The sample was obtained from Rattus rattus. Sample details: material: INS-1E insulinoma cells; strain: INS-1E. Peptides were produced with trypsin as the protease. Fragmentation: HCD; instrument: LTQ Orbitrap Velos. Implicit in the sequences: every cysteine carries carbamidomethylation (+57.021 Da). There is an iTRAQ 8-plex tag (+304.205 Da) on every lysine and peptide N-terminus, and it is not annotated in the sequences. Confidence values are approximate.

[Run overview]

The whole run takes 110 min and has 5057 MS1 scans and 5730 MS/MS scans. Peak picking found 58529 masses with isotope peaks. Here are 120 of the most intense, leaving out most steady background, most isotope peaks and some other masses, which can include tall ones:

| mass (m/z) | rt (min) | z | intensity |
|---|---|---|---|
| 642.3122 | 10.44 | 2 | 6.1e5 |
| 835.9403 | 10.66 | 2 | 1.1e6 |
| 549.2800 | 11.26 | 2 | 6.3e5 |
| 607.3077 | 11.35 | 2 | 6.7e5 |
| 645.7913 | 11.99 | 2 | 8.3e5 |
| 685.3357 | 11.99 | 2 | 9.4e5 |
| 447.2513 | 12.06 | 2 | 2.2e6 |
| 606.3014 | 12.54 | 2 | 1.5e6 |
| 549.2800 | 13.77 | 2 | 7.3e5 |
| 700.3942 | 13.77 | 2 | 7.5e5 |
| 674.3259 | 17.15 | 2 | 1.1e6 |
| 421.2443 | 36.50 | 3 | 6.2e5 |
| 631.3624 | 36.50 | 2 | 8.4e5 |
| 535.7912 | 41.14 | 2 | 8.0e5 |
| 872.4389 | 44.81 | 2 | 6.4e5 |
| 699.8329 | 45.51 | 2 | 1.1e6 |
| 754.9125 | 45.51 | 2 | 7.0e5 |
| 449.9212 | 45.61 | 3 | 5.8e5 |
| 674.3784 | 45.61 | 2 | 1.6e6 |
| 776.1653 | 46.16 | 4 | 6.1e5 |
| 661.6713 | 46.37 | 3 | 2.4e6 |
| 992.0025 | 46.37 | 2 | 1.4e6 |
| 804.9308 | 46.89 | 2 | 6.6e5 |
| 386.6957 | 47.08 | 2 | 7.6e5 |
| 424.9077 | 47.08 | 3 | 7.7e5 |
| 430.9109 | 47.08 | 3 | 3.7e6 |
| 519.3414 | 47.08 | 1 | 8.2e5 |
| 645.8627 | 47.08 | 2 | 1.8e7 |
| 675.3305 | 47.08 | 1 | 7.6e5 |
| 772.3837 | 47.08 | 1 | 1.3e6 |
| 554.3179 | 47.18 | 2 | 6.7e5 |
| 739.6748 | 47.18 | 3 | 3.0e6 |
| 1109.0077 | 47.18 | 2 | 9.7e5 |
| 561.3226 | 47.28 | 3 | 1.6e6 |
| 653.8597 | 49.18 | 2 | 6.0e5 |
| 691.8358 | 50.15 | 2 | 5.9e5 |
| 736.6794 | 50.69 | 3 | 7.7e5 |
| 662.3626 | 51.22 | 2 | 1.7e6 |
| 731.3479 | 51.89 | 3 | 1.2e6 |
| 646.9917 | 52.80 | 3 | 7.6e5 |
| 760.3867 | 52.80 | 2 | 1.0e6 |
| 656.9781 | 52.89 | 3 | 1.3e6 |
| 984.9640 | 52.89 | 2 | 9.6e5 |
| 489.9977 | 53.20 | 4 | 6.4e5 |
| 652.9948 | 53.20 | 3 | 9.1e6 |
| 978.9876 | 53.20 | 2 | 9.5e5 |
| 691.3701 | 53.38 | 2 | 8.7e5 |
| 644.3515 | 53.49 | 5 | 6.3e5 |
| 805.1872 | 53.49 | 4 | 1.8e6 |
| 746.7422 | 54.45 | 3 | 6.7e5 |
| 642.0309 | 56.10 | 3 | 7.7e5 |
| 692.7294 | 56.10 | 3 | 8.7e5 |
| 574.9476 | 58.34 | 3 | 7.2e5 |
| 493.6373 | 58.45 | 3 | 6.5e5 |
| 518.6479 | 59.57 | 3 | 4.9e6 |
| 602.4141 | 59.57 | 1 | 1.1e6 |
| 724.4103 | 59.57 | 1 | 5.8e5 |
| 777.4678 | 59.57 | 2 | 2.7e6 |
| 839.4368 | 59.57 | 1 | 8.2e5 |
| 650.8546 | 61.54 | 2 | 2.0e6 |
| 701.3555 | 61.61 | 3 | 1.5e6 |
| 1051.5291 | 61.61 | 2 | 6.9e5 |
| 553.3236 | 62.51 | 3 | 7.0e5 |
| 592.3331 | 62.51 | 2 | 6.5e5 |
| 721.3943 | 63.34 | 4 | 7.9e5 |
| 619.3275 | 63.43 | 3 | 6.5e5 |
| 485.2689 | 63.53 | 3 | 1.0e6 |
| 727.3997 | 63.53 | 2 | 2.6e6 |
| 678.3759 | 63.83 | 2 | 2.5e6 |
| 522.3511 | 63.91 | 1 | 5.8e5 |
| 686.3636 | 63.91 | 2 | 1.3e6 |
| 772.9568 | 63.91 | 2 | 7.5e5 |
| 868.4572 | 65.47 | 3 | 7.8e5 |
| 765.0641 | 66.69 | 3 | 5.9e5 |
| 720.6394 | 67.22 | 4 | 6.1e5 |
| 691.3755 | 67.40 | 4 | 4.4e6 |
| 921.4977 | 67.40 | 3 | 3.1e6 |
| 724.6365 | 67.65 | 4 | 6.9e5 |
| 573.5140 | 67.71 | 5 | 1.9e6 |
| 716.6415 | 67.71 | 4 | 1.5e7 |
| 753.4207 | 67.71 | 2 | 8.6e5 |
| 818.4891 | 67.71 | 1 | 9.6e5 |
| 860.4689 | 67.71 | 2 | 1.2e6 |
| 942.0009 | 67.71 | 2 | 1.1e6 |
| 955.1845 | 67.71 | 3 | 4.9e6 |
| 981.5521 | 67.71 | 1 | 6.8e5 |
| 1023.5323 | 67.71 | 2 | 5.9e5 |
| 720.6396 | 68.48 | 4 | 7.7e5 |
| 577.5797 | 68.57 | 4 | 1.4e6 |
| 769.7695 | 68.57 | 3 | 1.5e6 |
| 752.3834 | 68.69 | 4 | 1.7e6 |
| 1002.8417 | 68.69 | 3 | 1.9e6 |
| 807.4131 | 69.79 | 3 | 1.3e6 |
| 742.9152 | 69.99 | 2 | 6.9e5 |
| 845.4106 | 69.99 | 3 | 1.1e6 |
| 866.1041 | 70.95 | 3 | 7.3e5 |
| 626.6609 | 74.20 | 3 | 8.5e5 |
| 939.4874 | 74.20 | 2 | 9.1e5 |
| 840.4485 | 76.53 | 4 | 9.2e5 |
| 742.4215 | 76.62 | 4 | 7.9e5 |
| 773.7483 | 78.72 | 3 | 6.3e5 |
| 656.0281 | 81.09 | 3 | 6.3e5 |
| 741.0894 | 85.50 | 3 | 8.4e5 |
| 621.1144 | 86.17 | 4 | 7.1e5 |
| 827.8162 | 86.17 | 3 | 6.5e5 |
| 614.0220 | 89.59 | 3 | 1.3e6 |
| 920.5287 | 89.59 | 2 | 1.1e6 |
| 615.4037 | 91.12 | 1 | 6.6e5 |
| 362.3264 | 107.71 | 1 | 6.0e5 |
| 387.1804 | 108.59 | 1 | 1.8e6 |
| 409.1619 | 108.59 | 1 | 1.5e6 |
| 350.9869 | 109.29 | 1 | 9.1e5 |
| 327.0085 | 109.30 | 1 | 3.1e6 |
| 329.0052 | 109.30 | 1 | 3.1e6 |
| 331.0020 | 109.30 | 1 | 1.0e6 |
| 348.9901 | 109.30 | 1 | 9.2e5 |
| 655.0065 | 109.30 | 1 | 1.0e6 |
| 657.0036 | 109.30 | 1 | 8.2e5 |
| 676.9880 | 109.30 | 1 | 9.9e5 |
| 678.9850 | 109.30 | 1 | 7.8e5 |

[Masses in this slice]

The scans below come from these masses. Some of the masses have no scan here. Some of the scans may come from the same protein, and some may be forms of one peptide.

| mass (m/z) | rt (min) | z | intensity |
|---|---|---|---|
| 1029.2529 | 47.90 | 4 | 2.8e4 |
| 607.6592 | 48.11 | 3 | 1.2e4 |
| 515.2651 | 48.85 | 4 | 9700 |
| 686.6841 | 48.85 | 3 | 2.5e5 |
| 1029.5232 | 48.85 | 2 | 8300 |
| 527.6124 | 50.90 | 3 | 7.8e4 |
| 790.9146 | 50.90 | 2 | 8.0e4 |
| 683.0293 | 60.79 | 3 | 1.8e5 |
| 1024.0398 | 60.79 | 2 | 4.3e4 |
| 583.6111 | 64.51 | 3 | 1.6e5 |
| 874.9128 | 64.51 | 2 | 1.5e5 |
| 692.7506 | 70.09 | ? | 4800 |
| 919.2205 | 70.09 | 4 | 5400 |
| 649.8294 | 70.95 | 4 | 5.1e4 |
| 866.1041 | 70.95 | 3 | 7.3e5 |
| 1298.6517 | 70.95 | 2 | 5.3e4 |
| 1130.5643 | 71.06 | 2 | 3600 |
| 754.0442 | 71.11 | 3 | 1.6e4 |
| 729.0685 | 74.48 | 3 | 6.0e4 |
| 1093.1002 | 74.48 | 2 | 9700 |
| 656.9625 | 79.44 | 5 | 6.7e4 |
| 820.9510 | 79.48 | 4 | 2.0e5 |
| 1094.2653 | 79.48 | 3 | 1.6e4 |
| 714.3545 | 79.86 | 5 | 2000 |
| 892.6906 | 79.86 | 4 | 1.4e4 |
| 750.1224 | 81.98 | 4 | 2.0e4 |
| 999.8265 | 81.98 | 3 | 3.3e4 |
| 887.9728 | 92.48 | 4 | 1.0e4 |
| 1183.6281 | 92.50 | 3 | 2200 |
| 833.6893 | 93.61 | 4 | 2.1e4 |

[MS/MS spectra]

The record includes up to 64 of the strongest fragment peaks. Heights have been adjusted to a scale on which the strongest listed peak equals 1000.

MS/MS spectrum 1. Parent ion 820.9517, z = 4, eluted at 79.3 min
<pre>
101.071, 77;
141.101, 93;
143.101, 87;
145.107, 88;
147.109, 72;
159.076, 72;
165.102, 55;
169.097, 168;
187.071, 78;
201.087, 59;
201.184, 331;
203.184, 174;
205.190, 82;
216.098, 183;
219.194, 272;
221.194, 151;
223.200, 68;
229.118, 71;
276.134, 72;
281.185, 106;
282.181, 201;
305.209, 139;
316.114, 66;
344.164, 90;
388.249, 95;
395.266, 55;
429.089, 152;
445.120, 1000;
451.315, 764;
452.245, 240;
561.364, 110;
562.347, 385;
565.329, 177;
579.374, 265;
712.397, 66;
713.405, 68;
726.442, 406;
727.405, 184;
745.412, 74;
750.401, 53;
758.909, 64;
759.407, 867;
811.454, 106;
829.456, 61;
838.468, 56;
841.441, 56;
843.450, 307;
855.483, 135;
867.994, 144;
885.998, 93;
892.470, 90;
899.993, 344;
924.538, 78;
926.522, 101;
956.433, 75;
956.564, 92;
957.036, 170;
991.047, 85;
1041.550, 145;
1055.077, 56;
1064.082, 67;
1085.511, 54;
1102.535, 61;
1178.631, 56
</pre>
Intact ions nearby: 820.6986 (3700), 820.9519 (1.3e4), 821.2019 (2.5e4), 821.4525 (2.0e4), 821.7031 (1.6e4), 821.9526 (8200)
Fragment assignments: 451.315 y(1) +K, 579.374 y(2) +Q, 726.442 y(3) +F, 855.483 y(4) +E, 926.522 y(5) +A, 1041.550 y(6) +D, 452.245 b(1) +M(ox), 565.329 b(2) +I, 712.397 b(3) +F, 841.441 b(4) +E, 1085.511 b(6) +DE, 759.407 b(7)^2 +K, 843.450 b(9)^2 +PA, 899.993 b(10)^2 +L, 1064.082 b(13)^2 +LSQ, 561.364 y(2)-H2O, 562.347 y(2)-NH3, 892.470 b(5)-CH4SO, 750.401 b(7)-H2O^2, 991.047 b(12)-H2O^2, 1055.077 b(13)-H2O^2, 141.101 internal-PA-CO, 159.076 internal-DA-CO, 169.097 internal-PA, 187.071 internal-DA, 201.087 internal-AE, 216.098 internal-SQ, 229.118 internal-ID, 276.134 internal-FQ, 282.181 internal-PAL, 316.114 internal-DAE, 395.266 internal-PALL, 101.071 imm Q, 305.209 whole tag
Candidate: M(ox)IFEDEKPALLSQIDAEFQK, 99%

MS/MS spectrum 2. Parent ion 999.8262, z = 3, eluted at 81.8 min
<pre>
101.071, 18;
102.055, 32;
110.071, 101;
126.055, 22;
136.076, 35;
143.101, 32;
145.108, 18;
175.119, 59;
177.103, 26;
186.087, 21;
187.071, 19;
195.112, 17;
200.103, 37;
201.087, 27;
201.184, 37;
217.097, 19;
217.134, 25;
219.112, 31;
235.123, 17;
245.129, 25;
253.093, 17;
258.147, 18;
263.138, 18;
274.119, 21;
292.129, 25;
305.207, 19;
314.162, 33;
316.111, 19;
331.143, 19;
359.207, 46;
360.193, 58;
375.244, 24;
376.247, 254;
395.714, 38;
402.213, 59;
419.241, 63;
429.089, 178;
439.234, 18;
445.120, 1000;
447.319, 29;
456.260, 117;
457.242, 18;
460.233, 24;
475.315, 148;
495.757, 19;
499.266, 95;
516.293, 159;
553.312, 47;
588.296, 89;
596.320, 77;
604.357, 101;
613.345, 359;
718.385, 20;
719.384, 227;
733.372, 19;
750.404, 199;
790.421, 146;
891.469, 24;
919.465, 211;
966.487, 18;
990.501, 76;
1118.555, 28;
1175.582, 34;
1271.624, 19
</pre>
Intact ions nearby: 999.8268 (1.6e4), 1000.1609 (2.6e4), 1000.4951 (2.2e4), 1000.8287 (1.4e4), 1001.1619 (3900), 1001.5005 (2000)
Fragment assignments: 175.119 y(1) +R, 419.241 y(3) +PF, 516.293 y(4) +P, 613.345 y(5) +P, 750.404 y(6) +H, 966.487 y(8) +TD, 1271.624 y(11) +AAY, 376.247 b(1) +A, 475.315 b(2) +V, 604.357 b(3) +E, 719.384 b(4) +D, 790.421 b(5) +A, 919.465 b(6) +E, 990.501 b(7) +A, 1118.555 b(8) +Q, 1175.582 b(9) +G, 402.213 y(3)-NH3, 499.266 y(4)-NH3, 596.320 y(5)-NH3, 733.372 y(6)-NH3, 447.319 a(2), 891.469 a(6), 186.087 internal-QG, 187.071 internal-DA, 195.112 internal-PP, 200.103 internal-AQ, 201.087 internal-AE, 217.134 internal-PF-CO, 219.112 internal-FA, 235.123 internal-HP, 245.129 internal-PF, 253.093 internal-DH, 258.147 internal-SGL, 274.119 internal-GFS-H2O, 292.129 internal-GFS, 316.111 internal-EDA, 439.234 internal-PPPF, 101.071 imm Q, 102.055 imm E, 110.071 imm H, 136.076 imm Y, 305.207 whole tag
Candidate: AVEDAEAQGFSGLFAAYTDHPPPFR, 99%

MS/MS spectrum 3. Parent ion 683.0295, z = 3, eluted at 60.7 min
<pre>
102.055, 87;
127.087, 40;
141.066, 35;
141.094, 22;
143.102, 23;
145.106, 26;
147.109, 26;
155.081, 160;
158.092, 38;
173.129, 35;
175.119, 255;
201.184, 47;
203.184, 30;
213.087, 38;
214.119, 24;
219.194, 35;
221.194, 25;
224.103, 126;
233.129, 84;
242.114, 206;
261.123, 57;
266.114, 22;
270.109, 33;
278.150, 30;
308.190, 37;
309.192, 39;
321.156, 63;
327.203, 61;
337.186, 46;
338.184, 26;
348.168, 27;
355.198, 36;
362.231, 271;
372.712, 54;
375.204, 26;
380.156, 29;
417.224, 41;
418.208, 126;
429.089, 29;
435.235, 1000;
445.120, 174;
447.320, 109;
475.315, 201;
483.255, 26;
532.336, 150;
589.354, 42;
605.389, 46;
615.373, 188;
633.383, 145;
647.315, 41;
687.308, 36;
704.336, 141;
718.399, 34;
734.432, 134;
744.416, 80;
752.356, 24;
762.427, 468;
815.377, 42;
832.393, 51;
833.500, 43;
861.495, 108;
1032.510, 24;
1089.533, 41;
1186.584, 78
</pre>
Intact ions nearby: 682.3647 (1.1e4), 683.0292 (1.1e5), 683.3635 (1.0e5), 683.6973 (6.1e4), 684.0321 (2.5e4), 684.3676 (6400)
Fragment assignments: 175.119 y(1) +R, 338.184 y(2) +Y, 435.235 y(3) +P, 647.315 y(5) +PD, 704.336 y(6) +G, 832.393 y(7) +Q, 1032.510 y(9) +SL, 1089.533 y(10) +G, 1186.584 y(11) +P, 362.231 b(1) +G, 475.315 b(2) +L, 532.336 b(3) +G, 633.383 b(4) +T, 762.427 b(5) +E, 861.495 b(6) +V, 158.092 y(1)-NH3, 321.156 y(2)-NH3, 417.224 y(3)-H2O, 418.208 y(3)-NH3, 687.308 y(6)-NH3, 815.377 y(7)-NH3, 615.373 b(4)-H2O, 744.416 b(5)-H2O, 447.320 a(2), 605.389 a(4), 734.432 a(5), 833.500 a(6), 127.087 internal-PG-CO, 155.081 internal-PG, 213.087 internal-PD, 224.103 internal-PGS-H2O, 233.129 internal-PY-CO, 242.114 internal-PGS, 261.123 internal-PY, 270.109 internal-GPD, 355.198 internal-PGSL, 483.255 internal-PGSLQ, 102.055 imm E
Candidate: GLGTEVPGSLQGPDPYR, 99%

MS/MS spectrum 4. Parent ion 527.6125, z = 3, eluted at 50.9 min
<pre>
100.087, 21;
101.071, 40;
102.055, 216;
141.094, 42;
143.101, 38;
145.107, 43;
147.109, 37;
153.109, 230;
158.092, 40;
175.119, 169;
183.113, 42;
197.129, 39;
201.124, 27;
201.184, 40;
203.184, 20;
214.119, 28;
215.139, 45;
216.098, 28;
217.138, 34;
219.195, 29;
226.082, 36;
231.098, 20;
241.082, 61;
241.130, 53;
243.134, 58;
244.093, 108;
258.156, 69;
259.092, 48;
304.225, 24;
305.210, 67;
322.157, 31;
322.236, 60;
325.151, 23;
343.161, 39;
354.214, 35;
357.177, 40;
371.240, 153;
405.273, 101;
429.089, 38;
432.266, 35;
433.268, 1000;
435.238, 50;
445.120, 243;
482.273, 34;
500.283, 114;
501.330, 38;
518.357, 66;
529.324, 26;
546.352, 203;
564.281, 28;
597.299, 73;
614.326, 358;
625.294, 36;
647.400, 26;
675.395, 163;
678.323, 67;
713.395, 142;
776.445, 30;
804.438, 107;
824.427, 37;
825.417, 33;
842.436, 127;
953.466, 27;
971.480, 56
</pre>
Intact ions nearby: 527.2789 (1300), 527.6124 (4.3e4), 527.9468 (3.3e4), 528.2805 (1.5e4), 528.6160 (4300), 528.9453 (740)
Fragment assignments: 175.119 y(1) +R, 322.157 y(2) +M(ox), 435.238 y(3) +L, 564.281 y(4) +E, 678.323 y(5) +N, 433.268 b(1) +Q, 546.352 b(2) +I, 675.395 b(3) +E, 804.438 b(4) +E, 158.092 y(1)-NH3, 258.156 y(2)-CH4SO, 371.240 y(3)-CH4SO, 500.283 y(4)-CH4SO, 614.326 y(5)-CH4SO, 713.395 y(6)-CH4SO, 842.436 y(7)-CH4SO, 971.480 y(8)-CH4SO, 529.324 b(2)-NH3, 405.273 a(1), 518.357 a(2), 647.400 a(3), 776.445 a(4), 325.151 internal-EVN-H2O, 343.161 internal-EVN, 357.177 internal-NEL, 101.071 imm Q, 102.055 imm E, 305.210 whole tag
Candidate: QIEEVNELM(ox)R, 99%

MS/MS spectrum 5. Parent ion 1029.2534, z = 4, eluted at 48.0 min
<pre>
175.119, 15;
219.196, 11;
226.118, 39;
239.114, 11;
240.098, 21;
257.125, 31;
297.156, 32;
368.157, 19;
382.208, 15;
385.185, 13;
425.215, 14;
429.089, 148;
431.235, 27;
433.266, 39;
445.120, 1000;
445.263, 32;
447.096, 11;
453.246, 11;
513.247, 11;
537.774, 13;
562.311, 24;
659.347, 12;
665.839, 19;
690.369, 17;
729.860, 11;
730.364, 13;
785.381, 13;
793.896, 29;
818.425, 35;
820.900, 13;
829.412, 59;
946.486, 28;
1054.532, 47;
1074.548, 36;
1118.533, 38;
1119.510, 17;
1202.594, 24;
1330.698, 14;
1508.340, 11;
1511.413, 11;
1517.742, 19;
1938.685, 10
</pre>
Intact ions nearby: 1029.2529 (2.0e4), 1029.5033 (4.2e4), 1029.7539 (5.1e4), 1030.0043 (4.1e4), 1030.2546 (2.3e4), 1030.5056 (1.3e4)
Fragment assignments: 175.119 y(1) +R, 431.235 y(3) +QQ, 659.347 y(5) +LD, 1118.533 y(9), 433.266 b(1) +Q, 562.311 b(2) +E, 690.369 b(3) +Q, 818.425 b(4) +Q, 946.486 b(5) +Q, 1074.548 b(6) +Q, 1202.594 b(7) +Q, 829.412 y(7)-CH4SO, 1054.532 y(9)-CH4SO
Candidate: QEQQQQQQQQAAAVAAASAPQAQSSQPQSM(ox)LDQQR, 90%

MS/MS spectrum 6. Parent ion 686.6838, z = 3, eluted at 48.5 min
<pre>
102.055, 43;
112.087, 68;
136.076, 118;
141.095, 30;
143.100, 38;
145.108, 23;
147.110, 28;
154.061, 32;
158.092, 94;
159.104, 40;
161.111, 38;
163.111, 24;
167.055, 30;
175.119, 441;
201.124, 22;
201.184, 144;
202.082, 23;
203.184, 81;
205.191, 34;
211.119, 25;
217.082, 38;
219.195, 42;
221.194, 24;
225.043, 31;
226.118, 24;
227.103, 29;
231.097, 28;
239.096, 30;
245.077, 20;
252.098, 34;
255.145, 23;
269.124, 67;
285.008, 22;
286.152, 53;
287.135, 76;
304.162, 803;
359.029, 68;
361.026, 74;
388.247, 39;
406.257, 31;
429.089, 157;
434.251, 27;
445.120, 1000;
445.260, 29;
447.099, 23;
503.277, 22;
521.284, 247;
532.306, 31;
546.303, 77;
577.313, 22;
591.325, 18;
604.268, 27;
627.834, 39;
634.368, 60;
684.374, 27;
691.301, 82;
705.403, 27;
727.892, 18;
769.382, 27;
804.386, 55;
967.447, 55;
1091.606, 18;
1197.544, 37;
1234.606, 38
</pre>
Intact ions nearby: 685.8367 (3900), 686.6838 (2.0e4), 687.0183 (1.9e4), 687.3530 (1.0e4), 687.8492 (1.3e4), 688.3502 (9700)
Fragment assignments: 175.119 y(1) +R, 304.162 y(2) +E, 604.268 y(5) +NAD, 691.301 y(6) +S, 804.386 y(7) +L, 967.447 y(8) +Y, 1197.544 y(10) +TE, 769.382 y(13)^2 +IAR, 406.257 b(1) +T, 521.284 b(2) +D, 634.368 b(3) +I, 705.403 b(4) +A, 1091.606 b(7) +RTE, 546.303 b(7)^2, 627.834 b(8)^2 +Y, 684.374 b(9)^2 +L, 727.892 b(10)^2 +S, 158.092 y(1)-NH3, 286.152 y(2)-H2O, 287.135 y(2)-NH3, 503.277 b(2)-H2O, 201.124 internal-LS, 202.082 internal-SN, 217.082 internal-DE-CO, 231.097 internal-TE, 245.077 internal-DE, 102.055 imm E, 112.087 imm R-NH3, 136.076 imm Y
Candidate: TDIARTEYLSNADER, 99%

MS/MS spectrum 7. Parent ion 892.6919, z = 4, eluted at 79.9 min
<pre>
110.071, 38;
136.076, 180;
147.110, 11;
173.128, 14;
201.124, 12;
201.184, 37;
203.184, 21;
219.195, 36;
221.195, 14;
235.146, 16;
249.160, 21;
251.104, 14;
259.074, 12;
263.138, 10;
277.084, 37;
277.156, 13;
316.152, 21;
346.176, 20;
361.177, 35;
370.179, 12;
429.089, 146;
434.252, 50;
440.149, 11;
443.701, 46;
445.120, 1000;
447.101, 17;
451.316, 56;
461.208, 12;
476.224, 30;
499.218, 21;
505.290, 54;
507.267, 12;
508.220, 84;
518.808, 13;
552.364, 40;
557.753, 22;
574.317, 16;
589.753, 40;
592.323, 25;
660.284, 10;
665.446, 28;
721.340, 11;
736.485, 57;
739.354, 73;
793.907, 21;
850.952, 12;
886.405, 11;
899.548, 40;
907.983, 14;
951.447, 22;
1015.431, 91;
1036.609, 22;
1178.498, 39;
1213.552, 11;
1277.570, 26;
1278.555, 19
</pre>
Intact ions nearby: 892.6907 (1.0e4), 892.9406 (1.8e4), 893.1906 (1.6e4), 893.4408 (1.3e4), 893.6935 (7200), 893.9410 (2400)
Fragment assignments: 451.316 y(1) +K, 552.364 y(2) +T, 665.446 y(3) +L, 736.485 y(4) +A, 899.548 y(5) +Y, 1036.609 y(6) +H, 518.808 y(6)^2, 793.907 y(11)^2, 434.252 b(1) +E, 505.290 b(2) +A, 592.323 b(3) +S, 739.354 b(4) +M(ox), 1015.431 b(6) +M(ox)E, 1178.498 b(7) +Y, 1277.570 b(8) +V, 574.317 b(3)-H2O, 721.340 b(4)-H2O, 951.447 b(6)-CH4SO, 1213.552 b(8)-CH4SO, 316.152 internal-SLD, 440.149 internal-M(ox)EY, 110.071 imm H, 136.076 imm Y, 1278.555 b(8) 13C
Candidate: EASM(ox)M(ox)EYVLYSLDLYNDSAHYALTK, 99%

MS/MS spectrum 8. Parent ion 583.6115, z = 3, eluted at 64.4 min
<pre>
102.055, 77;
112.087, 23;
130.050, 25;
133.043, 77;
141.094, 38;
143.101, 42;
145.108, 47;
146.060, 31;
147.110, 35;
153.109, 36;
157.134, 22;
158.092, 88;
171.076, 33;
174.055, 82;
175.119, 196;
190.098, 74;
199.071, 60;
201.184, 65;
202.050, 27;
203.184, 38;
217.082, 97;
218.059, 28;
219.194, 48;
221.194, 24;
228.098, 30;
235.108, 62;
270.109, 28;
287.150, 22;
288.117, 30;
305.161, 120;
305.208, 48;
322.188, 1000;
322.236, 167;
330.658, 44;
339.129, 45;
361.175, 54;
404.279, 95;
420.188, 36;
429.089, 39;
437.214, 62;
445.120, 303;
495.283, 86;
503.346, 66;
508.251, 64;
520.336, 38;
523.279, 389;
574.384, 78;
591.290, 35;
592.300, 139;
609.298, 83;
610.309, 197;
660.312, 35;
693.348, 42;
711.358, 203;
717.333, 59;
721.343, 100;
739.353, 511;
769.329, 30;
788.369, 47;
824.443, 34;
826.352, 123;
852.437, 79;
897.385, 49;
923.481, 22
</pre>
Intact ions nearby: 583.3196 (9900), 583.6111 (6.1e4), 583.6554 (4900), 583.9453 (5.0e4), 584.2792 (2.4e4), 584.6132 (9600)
Fragment assignments: 175.119 y(1) +R, 322.188 y(2) +F, 437.214 y(3) +D, 508.251 y(4) +A, 609.298 y(5) +T, 769.329 y(6) +C, 826.352 y(7) +G, 897.385 y(8) +A, 523.279 b(1) +W(diox), 610.309 b(2) +S, 739.353 b(3) +E, 852.437 b(4) +L, 923.481 b(5) +A, 158.092 y(1)-NH3, 420.188 y(3)-NH3, 591.290 y(5)-H2O, 592.300 b(2)-H2O, 721.343 b(3)-H2O, 495.283 a(1), 711.358 a(3), 824.443 a(4), 199.071 internal-SE-H2O, 217.082 internal-SE, 218.059 internal-GC, 270.109 internal-TAD-H2O, 288.117 internal-TAD, 102.055 imm E, 112.087 imm R-NH3, 133.043 imm C(cam), 305.208 whole tag
Candidate: W(diox)SELAGCTADFR, 90%

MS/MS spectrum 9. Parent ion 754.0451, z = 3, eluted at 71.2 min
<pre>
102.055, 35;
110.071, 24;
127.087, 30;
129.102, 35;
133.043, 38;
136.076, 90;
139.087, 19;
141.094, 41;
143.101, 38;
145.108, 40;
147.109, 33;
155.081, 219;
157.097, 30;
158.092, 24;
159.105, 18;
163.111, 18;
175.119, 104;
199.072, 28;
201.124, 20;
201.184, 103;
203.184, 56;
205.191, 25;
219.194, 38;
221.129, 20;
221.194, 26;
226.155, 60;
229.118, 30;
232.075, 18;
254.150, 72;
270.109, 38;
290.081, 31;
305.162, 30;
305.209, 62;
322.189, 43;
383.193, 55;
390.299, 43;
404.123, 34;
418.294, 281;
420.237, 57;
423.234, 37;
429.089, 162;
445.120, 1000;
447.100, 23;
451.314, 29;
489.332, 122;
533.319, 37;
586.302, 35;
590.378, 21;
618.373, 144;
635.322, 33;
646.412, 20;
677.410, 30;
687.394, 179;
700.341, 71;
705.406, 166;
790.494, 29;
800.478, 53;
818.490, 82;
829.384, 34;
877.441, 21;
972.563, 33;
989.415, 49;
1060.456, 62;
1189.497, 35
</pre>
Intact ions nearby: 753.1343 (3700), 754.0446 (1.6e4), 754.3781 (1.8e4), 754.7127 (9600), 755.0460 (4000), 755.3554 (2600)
Fragment assignments: 175.119 y(1) +R, 322.189 y(2) +F, 423.234 y(3) +T, 586.302 y(4) +Y, 700.341 y(5) +N, 829.384 y(6) +E, 989.415 y(7) +C, 1060.456 y(8) +A, 1189.497 y(9) +E, 418.294 b(1) +I, 489.332 b(2) +A, 618.373 b(3) +E, 705.406 b(4) +S, 818.490 b(5) +L, 972.563 b(7) +PG, 158.092 y(1)-NH3, 305.162 y(2)-NH3, 687.394 b(4)-H2O, 800.478 b(5)-H2O, 390.299 a(1), 590.378 a(3), 677.410 a(4), 790.494 a(5), 254.150 internal-PGV, 383.193 internal-PGVE, 404.123 internal-CEN, 102.055 imm E, 133.043 imm C(cam), 136.076 imm Y, 305.209 whole tag
Candidate: IAESLPGVEACENYTFR, 99%

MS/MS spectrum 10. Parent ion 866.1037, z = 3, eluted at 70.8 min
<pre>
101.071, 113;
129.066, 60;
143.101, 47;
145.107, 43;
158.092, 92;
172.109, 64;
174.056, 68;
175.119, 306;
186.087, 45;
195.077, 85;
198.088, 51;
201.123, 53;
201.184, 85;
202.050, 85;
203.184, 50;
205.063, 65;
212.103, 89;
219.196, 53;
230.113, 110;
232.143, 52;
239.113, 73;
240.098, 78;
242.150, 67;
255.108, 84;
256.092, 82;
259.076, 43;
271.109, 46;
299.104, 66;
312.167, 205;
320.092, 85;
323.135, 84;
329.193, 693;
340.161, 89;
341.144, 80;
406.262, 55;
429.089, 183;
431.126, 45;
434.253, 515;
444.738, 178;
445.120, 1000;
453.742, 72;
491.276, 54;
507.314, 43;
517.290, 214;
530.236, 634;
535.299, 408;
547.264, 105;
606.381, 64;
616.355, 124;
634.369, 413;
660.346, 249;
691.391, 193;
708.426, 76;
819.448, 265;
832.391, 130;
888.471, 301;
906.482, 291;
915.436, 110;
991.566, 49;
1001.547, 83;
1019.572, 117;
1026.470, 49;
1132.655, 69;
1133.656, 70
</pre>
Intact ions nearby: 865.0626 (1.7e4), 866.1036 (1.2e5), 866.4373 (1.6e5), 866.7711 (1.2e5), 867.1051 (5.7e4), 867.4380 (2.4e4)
Fragment assignments: 175.119 y(1) +R, 232.143 y(2) +G, 329.193 y(3) +P, 547.264 y(4) +W(diox), 660.346 y(5) +I, 832.391 y(7) +GD, 434.253 b(1) +E, 535.299 b(2) +T, 634.369 b(3) +V, 691.391 b(4) +G, 819.448 b(5) +Q, 906.482 b(6) +S, 1019.572 b(7) +L, 1132.655 b(8) +L, 158.092 y(1)-NH3, 312.167 y(3)-NH3, 530.236 y(4)-NH3, 915.436 y(8)-CH4SO, 517.290 b(2)-H2O, 616.355 b(3)-H2O, 888.471 b(6)-H2O, 1001.547 b(7)-H2O, 406.262 a(1), 507.314 a(2), 606.381 a(3), 991.566 a(7), 186.087 internal-GQ, 201.123 internal-TV, 205.063 internal-M(ox)G, 212.103 internal-QT-H2O, 230.113 internal-QT, 242.150 internal-LQ, 320.092 internal-M(ox)GD, 101.071 imm Q, 1133.656 b(8) 13C
Candidate: ETVGQSLLQQTQM(ox)GDIW(diox)PGR, 90%

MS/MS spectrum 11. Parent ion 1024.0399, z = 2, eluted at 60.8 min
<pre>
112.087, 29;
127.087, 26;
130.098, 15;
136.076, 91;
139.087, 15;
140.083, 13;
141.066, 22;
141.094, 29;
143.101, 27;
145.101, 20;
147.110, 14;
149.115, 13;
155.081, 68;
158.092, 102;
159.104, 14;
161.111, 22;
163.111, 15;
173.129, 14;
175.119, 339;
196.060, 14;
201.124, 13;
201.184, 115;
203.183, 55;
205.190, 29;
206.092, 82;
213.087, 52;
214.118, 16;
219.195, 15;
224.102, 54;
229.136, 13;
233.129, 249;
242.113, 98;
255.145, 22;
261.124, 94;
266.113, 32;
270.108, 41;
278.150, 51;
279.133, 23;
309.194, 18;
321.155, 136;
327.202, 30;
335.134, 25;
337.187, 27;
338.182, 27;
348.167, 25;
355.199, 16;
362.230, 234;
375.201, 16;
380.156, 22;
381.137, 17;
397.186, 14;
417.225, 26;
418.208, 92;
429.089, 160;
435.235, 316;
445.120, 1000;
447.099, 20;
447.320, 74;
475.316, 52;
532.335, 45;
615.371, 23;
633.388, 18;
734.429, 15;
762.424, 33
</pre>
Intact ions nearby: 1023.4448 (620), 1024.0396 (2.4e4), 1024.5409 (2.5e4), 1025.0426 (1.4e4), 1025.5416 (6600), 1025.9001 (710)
Same neutral mass as scan 3, at another charge and at about the same time. Recurring here: that scan's b(1), b(2), b(3), b(4), b(5), y(1), y(2) and y(3).
Fragment assignments: 175.119 y(1) +R, 338.182 y(2) +Y, 435.235 y(3) +P, 362.230 b(1) +G, 475.316 b(2) +L, 532.335 b(3) +G, 633.388 b(4) +T, 762.424 b(5) +E, 158.092 y(1)-NH3, 321.155 y(2)-NH3, 417.225 y(3)-H2O, 418.208 y(3)-NH3, 615.371 b(4)-H2O, 447.320 a(2), 734.429 a(5), 224.102 internal-PGS-H2O, 242.113 internal-PGS, 270.108 internal-GPD, 355.199 internal-PGSL, 112.087 imm R-NH3, 136.076 imm Y
Candidate: GLGTEVPGSLQGPDPYR, 99%

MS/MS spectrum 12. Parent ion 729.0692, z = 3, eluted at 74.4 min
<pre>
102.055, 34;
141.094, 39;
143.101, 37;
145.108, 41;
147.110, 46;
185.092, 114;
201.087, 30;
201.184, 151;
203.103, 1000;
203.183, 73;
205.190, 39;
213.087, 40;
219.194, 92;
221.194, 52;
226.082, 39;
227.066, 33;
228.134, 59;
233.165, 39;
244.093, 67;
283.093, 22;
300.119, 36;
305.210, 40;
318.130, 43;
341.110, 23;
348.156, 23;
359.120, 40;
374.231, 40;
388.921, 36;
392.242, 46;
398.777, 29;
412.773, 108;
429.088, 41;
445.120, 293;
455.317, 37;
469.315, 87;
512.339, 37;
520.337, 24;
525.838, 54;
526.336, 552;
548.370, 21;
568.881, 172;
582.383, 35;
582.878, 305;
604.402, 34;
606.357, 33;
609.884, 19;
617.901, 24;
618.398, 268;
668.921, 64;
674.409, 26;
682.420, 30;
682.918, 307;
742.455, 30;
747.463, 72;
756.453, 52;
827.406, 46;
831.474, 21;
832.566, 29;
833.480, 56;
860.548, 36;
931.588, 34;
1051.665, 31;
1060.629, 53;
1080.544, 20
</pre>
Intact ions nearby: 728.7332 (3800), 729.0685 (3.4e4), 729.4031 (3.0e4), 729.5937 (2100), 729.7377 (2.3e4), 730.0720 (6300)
Fragment assignments: 203.103 y(2) +PS, 318.130 y(3) +D, 392.242 b(1) +S, 412.773 b(2)^2 +K, 469.315 b(3)^2 +L, 1051.665 b(4) +N, 526.336 b(4)^2, 582.878 b(5)^2 +L, 618.398 b(6)^2 +A, 682.918 b(7)^2 +E, 756.453 b(8)^2 +F, 185.092 y(2)-H2O, 300.119 y(3)-H2O, 609.884 b(6)-NH3^2, 674.409 b(7)-NH3^2, 201.087 internal-AE, 213.087 internal-DP, 226.082 internal-NE-H2O, 228.134 internal-LN, 244.093 internal-NE, 341.110 internal-NED-H2O, 348.156 internal-AEF, 359.120 internal-NED, 102.055 imm E, 305.210 whole tag
Candidate: SKLNLAEFLNEDPS, 99%

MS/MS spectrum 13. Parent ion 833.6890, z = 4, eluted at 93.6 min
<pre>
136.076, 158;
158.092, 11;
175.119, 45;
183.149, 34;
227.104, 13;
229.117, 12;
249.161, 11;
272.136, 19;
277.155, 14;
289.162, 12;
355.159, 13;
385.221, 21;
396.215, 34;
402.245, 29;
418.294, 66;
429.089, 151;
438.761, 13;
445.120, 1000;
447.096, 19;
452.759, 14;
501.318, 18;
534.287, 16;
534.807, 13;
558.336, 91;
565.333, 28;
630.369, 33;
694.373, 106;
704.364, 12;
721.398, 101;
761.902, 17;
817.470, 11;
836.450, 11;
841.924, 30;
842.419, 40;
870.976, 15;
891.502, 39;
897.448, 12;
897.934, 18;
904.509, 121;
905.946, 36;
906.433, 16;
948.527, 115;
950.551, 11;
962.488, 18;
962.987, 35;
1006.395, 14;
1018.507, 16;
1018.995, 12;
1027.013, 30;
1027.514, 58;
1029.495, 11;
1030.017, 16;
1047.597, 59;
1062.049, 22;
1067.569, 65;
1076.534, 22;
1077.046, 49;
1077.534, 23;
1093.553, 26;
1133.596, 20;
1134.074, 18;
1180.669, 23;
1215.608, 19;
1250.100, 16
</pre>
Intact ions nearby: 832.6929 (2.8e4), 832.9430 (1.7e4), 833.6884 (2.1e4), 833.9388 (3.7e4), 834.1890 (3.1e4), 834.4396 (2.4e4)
Fragment assignments: 175.119 y(1) +R, 289.162 y(2) +N, 402.245 y(3) +L, 501.318 y(4) +V, 558.336 y(5) +G, 721.398 y(6) +Y, 891.502 y(8) +GI, 948.527 y(9) +G, 1047.597 y(10) +V, 761.902 y(14)^2, 841.924 y(15)^2 +C, 905.946 y(16)^2 +Q, 962.488 y(17)^2 +I, 1027.013 y(18)^2 +E, 1076.534 y(19)^2 +V, 418.294 b(1) +L, 565.333 b(2) +M(ox), 694.373 b(3) +E, 904.509 b(5) +PI, 1067.569 b(6) +Y, 1180.669 b(7) +L, 158.092 y(1)-NH3, 272.136 y(2)-NH3, 385.221 y(3)-NH3, 704.364 y(6)-NH3, 1018.507 y(18)-NH3^2, 630.369 b(3)-CH4SO, 227.104 internal-EP, 229.117 internal-VE, 249.161 internal-IY-CO, 277.155 internal-IY, 136.076 imm Y, 842.419 y(15)^2 13C, 906.433 y(16)^2 13C, 962.987 y(17)^2 13C, 1018.995 y(18)-NH3^2 13C, 1027.514 y(18)^2 13C, 1077.046 y(19)^2 13C, 1077.534 y(19)^2 13C2
Candidate: LM(ox)EPIYLVEIQCPEQVVGGIYGVLNR plus a sodium ion in place of a proton (+21.982 Da), site not determined, 90%

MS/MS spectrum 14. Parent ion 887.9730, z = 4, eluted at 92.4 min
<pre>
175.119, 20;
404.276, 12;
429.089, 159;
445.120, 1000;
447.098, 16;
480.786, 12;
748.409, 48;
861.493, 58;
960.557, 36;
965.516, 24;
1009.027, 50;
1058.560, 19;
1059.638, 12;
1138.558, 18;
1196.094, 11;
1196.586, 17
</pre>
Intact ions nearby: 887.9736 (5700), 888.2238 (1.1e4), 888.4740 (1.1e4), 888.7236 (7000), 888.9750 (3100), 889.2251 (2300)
Fragment assignments: 175.119 y(1) +R, 965.516 y(17)^2, 1009.027 y(18)^2 +S, 1058.560 y(19)^2 +V, 1138.558 y(20)^2 +C, 1196.094 y(21)^2 +D, 404.276 b(1) +V, 748.409 b(5), 861.493 b(6) +L, 960.557 b(7) +V, 1059.638 b(8) +V, 1196.586 y(21)^2 13C
Candidate: VTDGALVVVDCVSGVCVQTETVLRQAIAER, 90%

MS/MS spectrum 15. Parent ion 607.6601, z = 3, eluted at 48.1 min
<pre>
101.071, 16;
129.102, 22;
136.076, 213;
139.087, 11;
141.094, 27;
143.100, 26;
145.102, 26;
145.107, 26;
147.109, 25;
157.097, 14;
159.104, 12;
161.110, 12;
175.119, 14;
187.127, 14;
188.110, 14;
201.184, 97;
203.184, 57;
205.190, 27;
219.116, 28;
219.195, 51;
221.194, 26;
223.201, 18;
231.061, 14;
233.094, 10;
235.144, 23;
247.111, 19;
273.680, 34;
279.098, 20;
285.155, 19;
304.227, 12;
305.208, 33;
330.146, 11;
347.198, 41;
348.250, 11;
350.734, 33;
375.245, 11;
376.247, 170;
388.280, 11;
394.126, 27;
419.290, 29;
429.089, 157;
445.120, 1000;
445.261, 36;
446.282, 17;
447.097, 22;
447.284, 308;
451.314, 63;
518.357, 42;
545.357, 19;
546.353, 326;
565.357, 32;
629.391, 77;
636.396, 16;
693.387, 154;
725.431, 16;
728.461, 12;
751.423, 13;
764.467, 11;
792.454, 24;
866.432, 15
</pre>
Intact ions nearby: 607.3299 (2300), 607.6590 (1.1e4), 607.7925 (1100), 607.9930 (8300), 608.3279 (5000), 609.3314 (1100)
Fragment assignments: 451.314 y(1) +K, 565.357 y(2) +N, 636.396 y(3) +A, 751.423 y(4) +D, 376.247 b(1) +A, 447.284 b(2) +A, 546.353 b(3) +V, 693.387 b(4) +M(ox), 792.454 b(5) +V, 629.391 b(4)-CH4SO, 728.461 b(5)-CH4SO, 348.250 a(1), 419.290 a(2), 518.357 a(3), 764.467 a(5), 394.126 internal-YDD, 136.076 imm Y, 305.208 whole tag
Candidate: AAVM(ox)VYDDANK, 99%

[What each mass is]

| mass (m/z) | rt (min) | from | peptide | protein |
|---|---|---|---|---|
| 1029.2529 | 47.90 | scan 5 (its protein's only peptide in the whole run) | QEQQQQQQQQAAAVAAASAPQAQSSQPQSM(ox)LDQQR | Brd4 (rests on one peptide) |
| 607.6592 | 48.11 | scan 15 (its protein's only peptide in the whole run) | AAVM(ox)VYDDANK | Enah (rests on one peptide) |
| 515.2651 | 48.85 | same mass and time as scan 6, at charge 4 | TDIARTEYLSNADER | Dync1h1 |
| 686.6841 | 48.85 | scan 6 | TDIARTEYLSNADER | Dync1h1 |
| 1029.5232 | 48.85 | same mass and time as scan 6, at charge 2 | TDIARTEYLSNADER | Dync1h1 |
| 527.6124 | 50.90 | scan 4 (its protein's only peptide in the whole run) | QIEEVNELM(ox)R | Dnajc2 (rests on one peptide) |
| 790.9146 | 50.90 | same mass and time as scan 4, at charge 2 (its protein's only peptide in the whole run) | QIEEVNELM(ox)R | Dnajc2 (rests on one peptide) |
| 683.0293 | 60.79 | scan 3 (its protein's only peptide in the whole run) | GLGTEVPGSLQGPDPYR | Tmem205 (rests on one peptide) |
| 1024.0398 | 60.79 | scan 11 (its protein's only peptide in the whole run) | GLGTEVPGSLQGPDPYR | Tmem205 (rests on one peptide) |
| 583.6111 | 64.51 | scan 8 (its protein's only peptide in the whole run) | W(diox)SELAGCTADFR | Lman2 (rests on one peptide) |
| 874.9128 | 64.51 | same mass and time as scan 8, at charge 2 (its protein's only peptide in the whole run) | W(diox)SELAGCTADFR | Lman2 (rests on one peptide) |
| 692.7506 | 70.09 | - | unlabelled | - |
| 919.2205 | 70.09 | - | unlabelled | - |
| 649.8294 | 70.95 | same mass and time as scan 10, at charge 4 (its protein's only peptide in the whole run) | ETVGQSLLQQTQM(ox)GDIW(diox)PGR | Sytl4 (rests on one peptide) |
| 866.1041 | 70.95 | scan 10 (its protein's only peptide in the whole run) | ETVGQSLLQQTQM(ox)GDIW(diox)PGR | Sytl4 (rests on one peptide) |
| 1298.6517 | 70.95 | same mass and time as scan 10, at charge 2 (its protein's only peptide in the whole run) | ETVGQSLLQQTQM(ox)GDIW(diox)PGR | Sytl4 (rests on one peptide) |
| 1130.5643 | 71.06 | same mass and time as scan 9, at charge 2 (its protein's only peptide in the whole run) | IAESLPGVEACENYTFR | Kmt2c (rests on one peptide) |
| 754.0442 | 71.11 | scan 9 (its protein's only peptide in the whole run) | IAESLPGVEACENYTFR | Kmt2c (rests on one peptide) |
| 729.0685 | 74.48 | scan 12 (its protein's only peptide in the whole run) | SKLNLAEFLNEDPS | Ncapg (rests on one peptide) |
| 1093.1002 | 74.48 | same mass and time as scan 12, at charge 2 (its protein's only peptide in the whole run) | SKLNLAEFLNEDPS | Ncapg (rests on one peptide) |
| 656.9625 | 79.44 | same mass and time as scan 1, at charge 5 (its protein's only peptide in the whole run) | M(ox)IFEDEKPALLSQIDAEFQK | Ckap5 (rests on one peptide) |
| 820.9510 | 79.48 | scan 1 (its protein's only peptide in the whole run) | M(ox)IFEDEKPALLSQIDAEFQK | Ckap5 (rests on one peptide) |
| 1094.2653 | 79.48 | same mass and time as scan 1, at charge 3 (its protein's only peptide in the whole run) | M(ox)IFEDEKPALLSQIDAEFQK | Ckap5 (rests on one peptide) |
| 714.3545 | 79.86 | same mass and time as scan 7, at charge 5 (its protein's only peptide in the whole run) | EASM(ox)M(ox)EYVLYSLDLYNDSAHYALTK | Cyfip1 (rests on one peptide) |
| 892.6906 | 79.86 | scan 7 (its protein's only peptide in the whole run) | EASM(ox)M(ox)EYVLYSLDLYNDSAHYALTK | Cyfip1 (rests on one peptide) |
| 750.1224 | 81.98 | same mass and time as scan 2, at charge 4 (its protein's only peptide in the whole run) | AVEDAEAQGFSGLFAAYTDHPPPFR | Vps18 (rests on one peptide) |
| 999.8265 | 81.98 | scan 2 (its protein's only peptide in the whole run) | AVEDAEAQGFSGLFAAYTDHPPPFR | Vps18 (rests on one peptide) |
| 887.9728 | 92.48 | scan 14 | VTDGALVVVDCVSGVCVQTETVLRQAIAER | Eef2 |
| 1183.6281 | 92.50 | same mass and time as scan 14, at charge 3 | VTDGALVVVDCVSGVCVQTETVLRQAIAER | Eef2 |
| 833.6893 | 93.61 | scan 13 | LM(ox)EPIYLVEIQCPEQVVGGIYGVLNR and a sodium ion in place of a proton (+21.982 Da), position not fixed by the fragments | Eef2 |

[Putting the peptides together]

- Scans 13 and 14: 2 peptides of Elongation factor 2 (Eef2, P05197, Rattus norvegicus). These scans cover residues 121-150 and 740-765 of its 858 residues.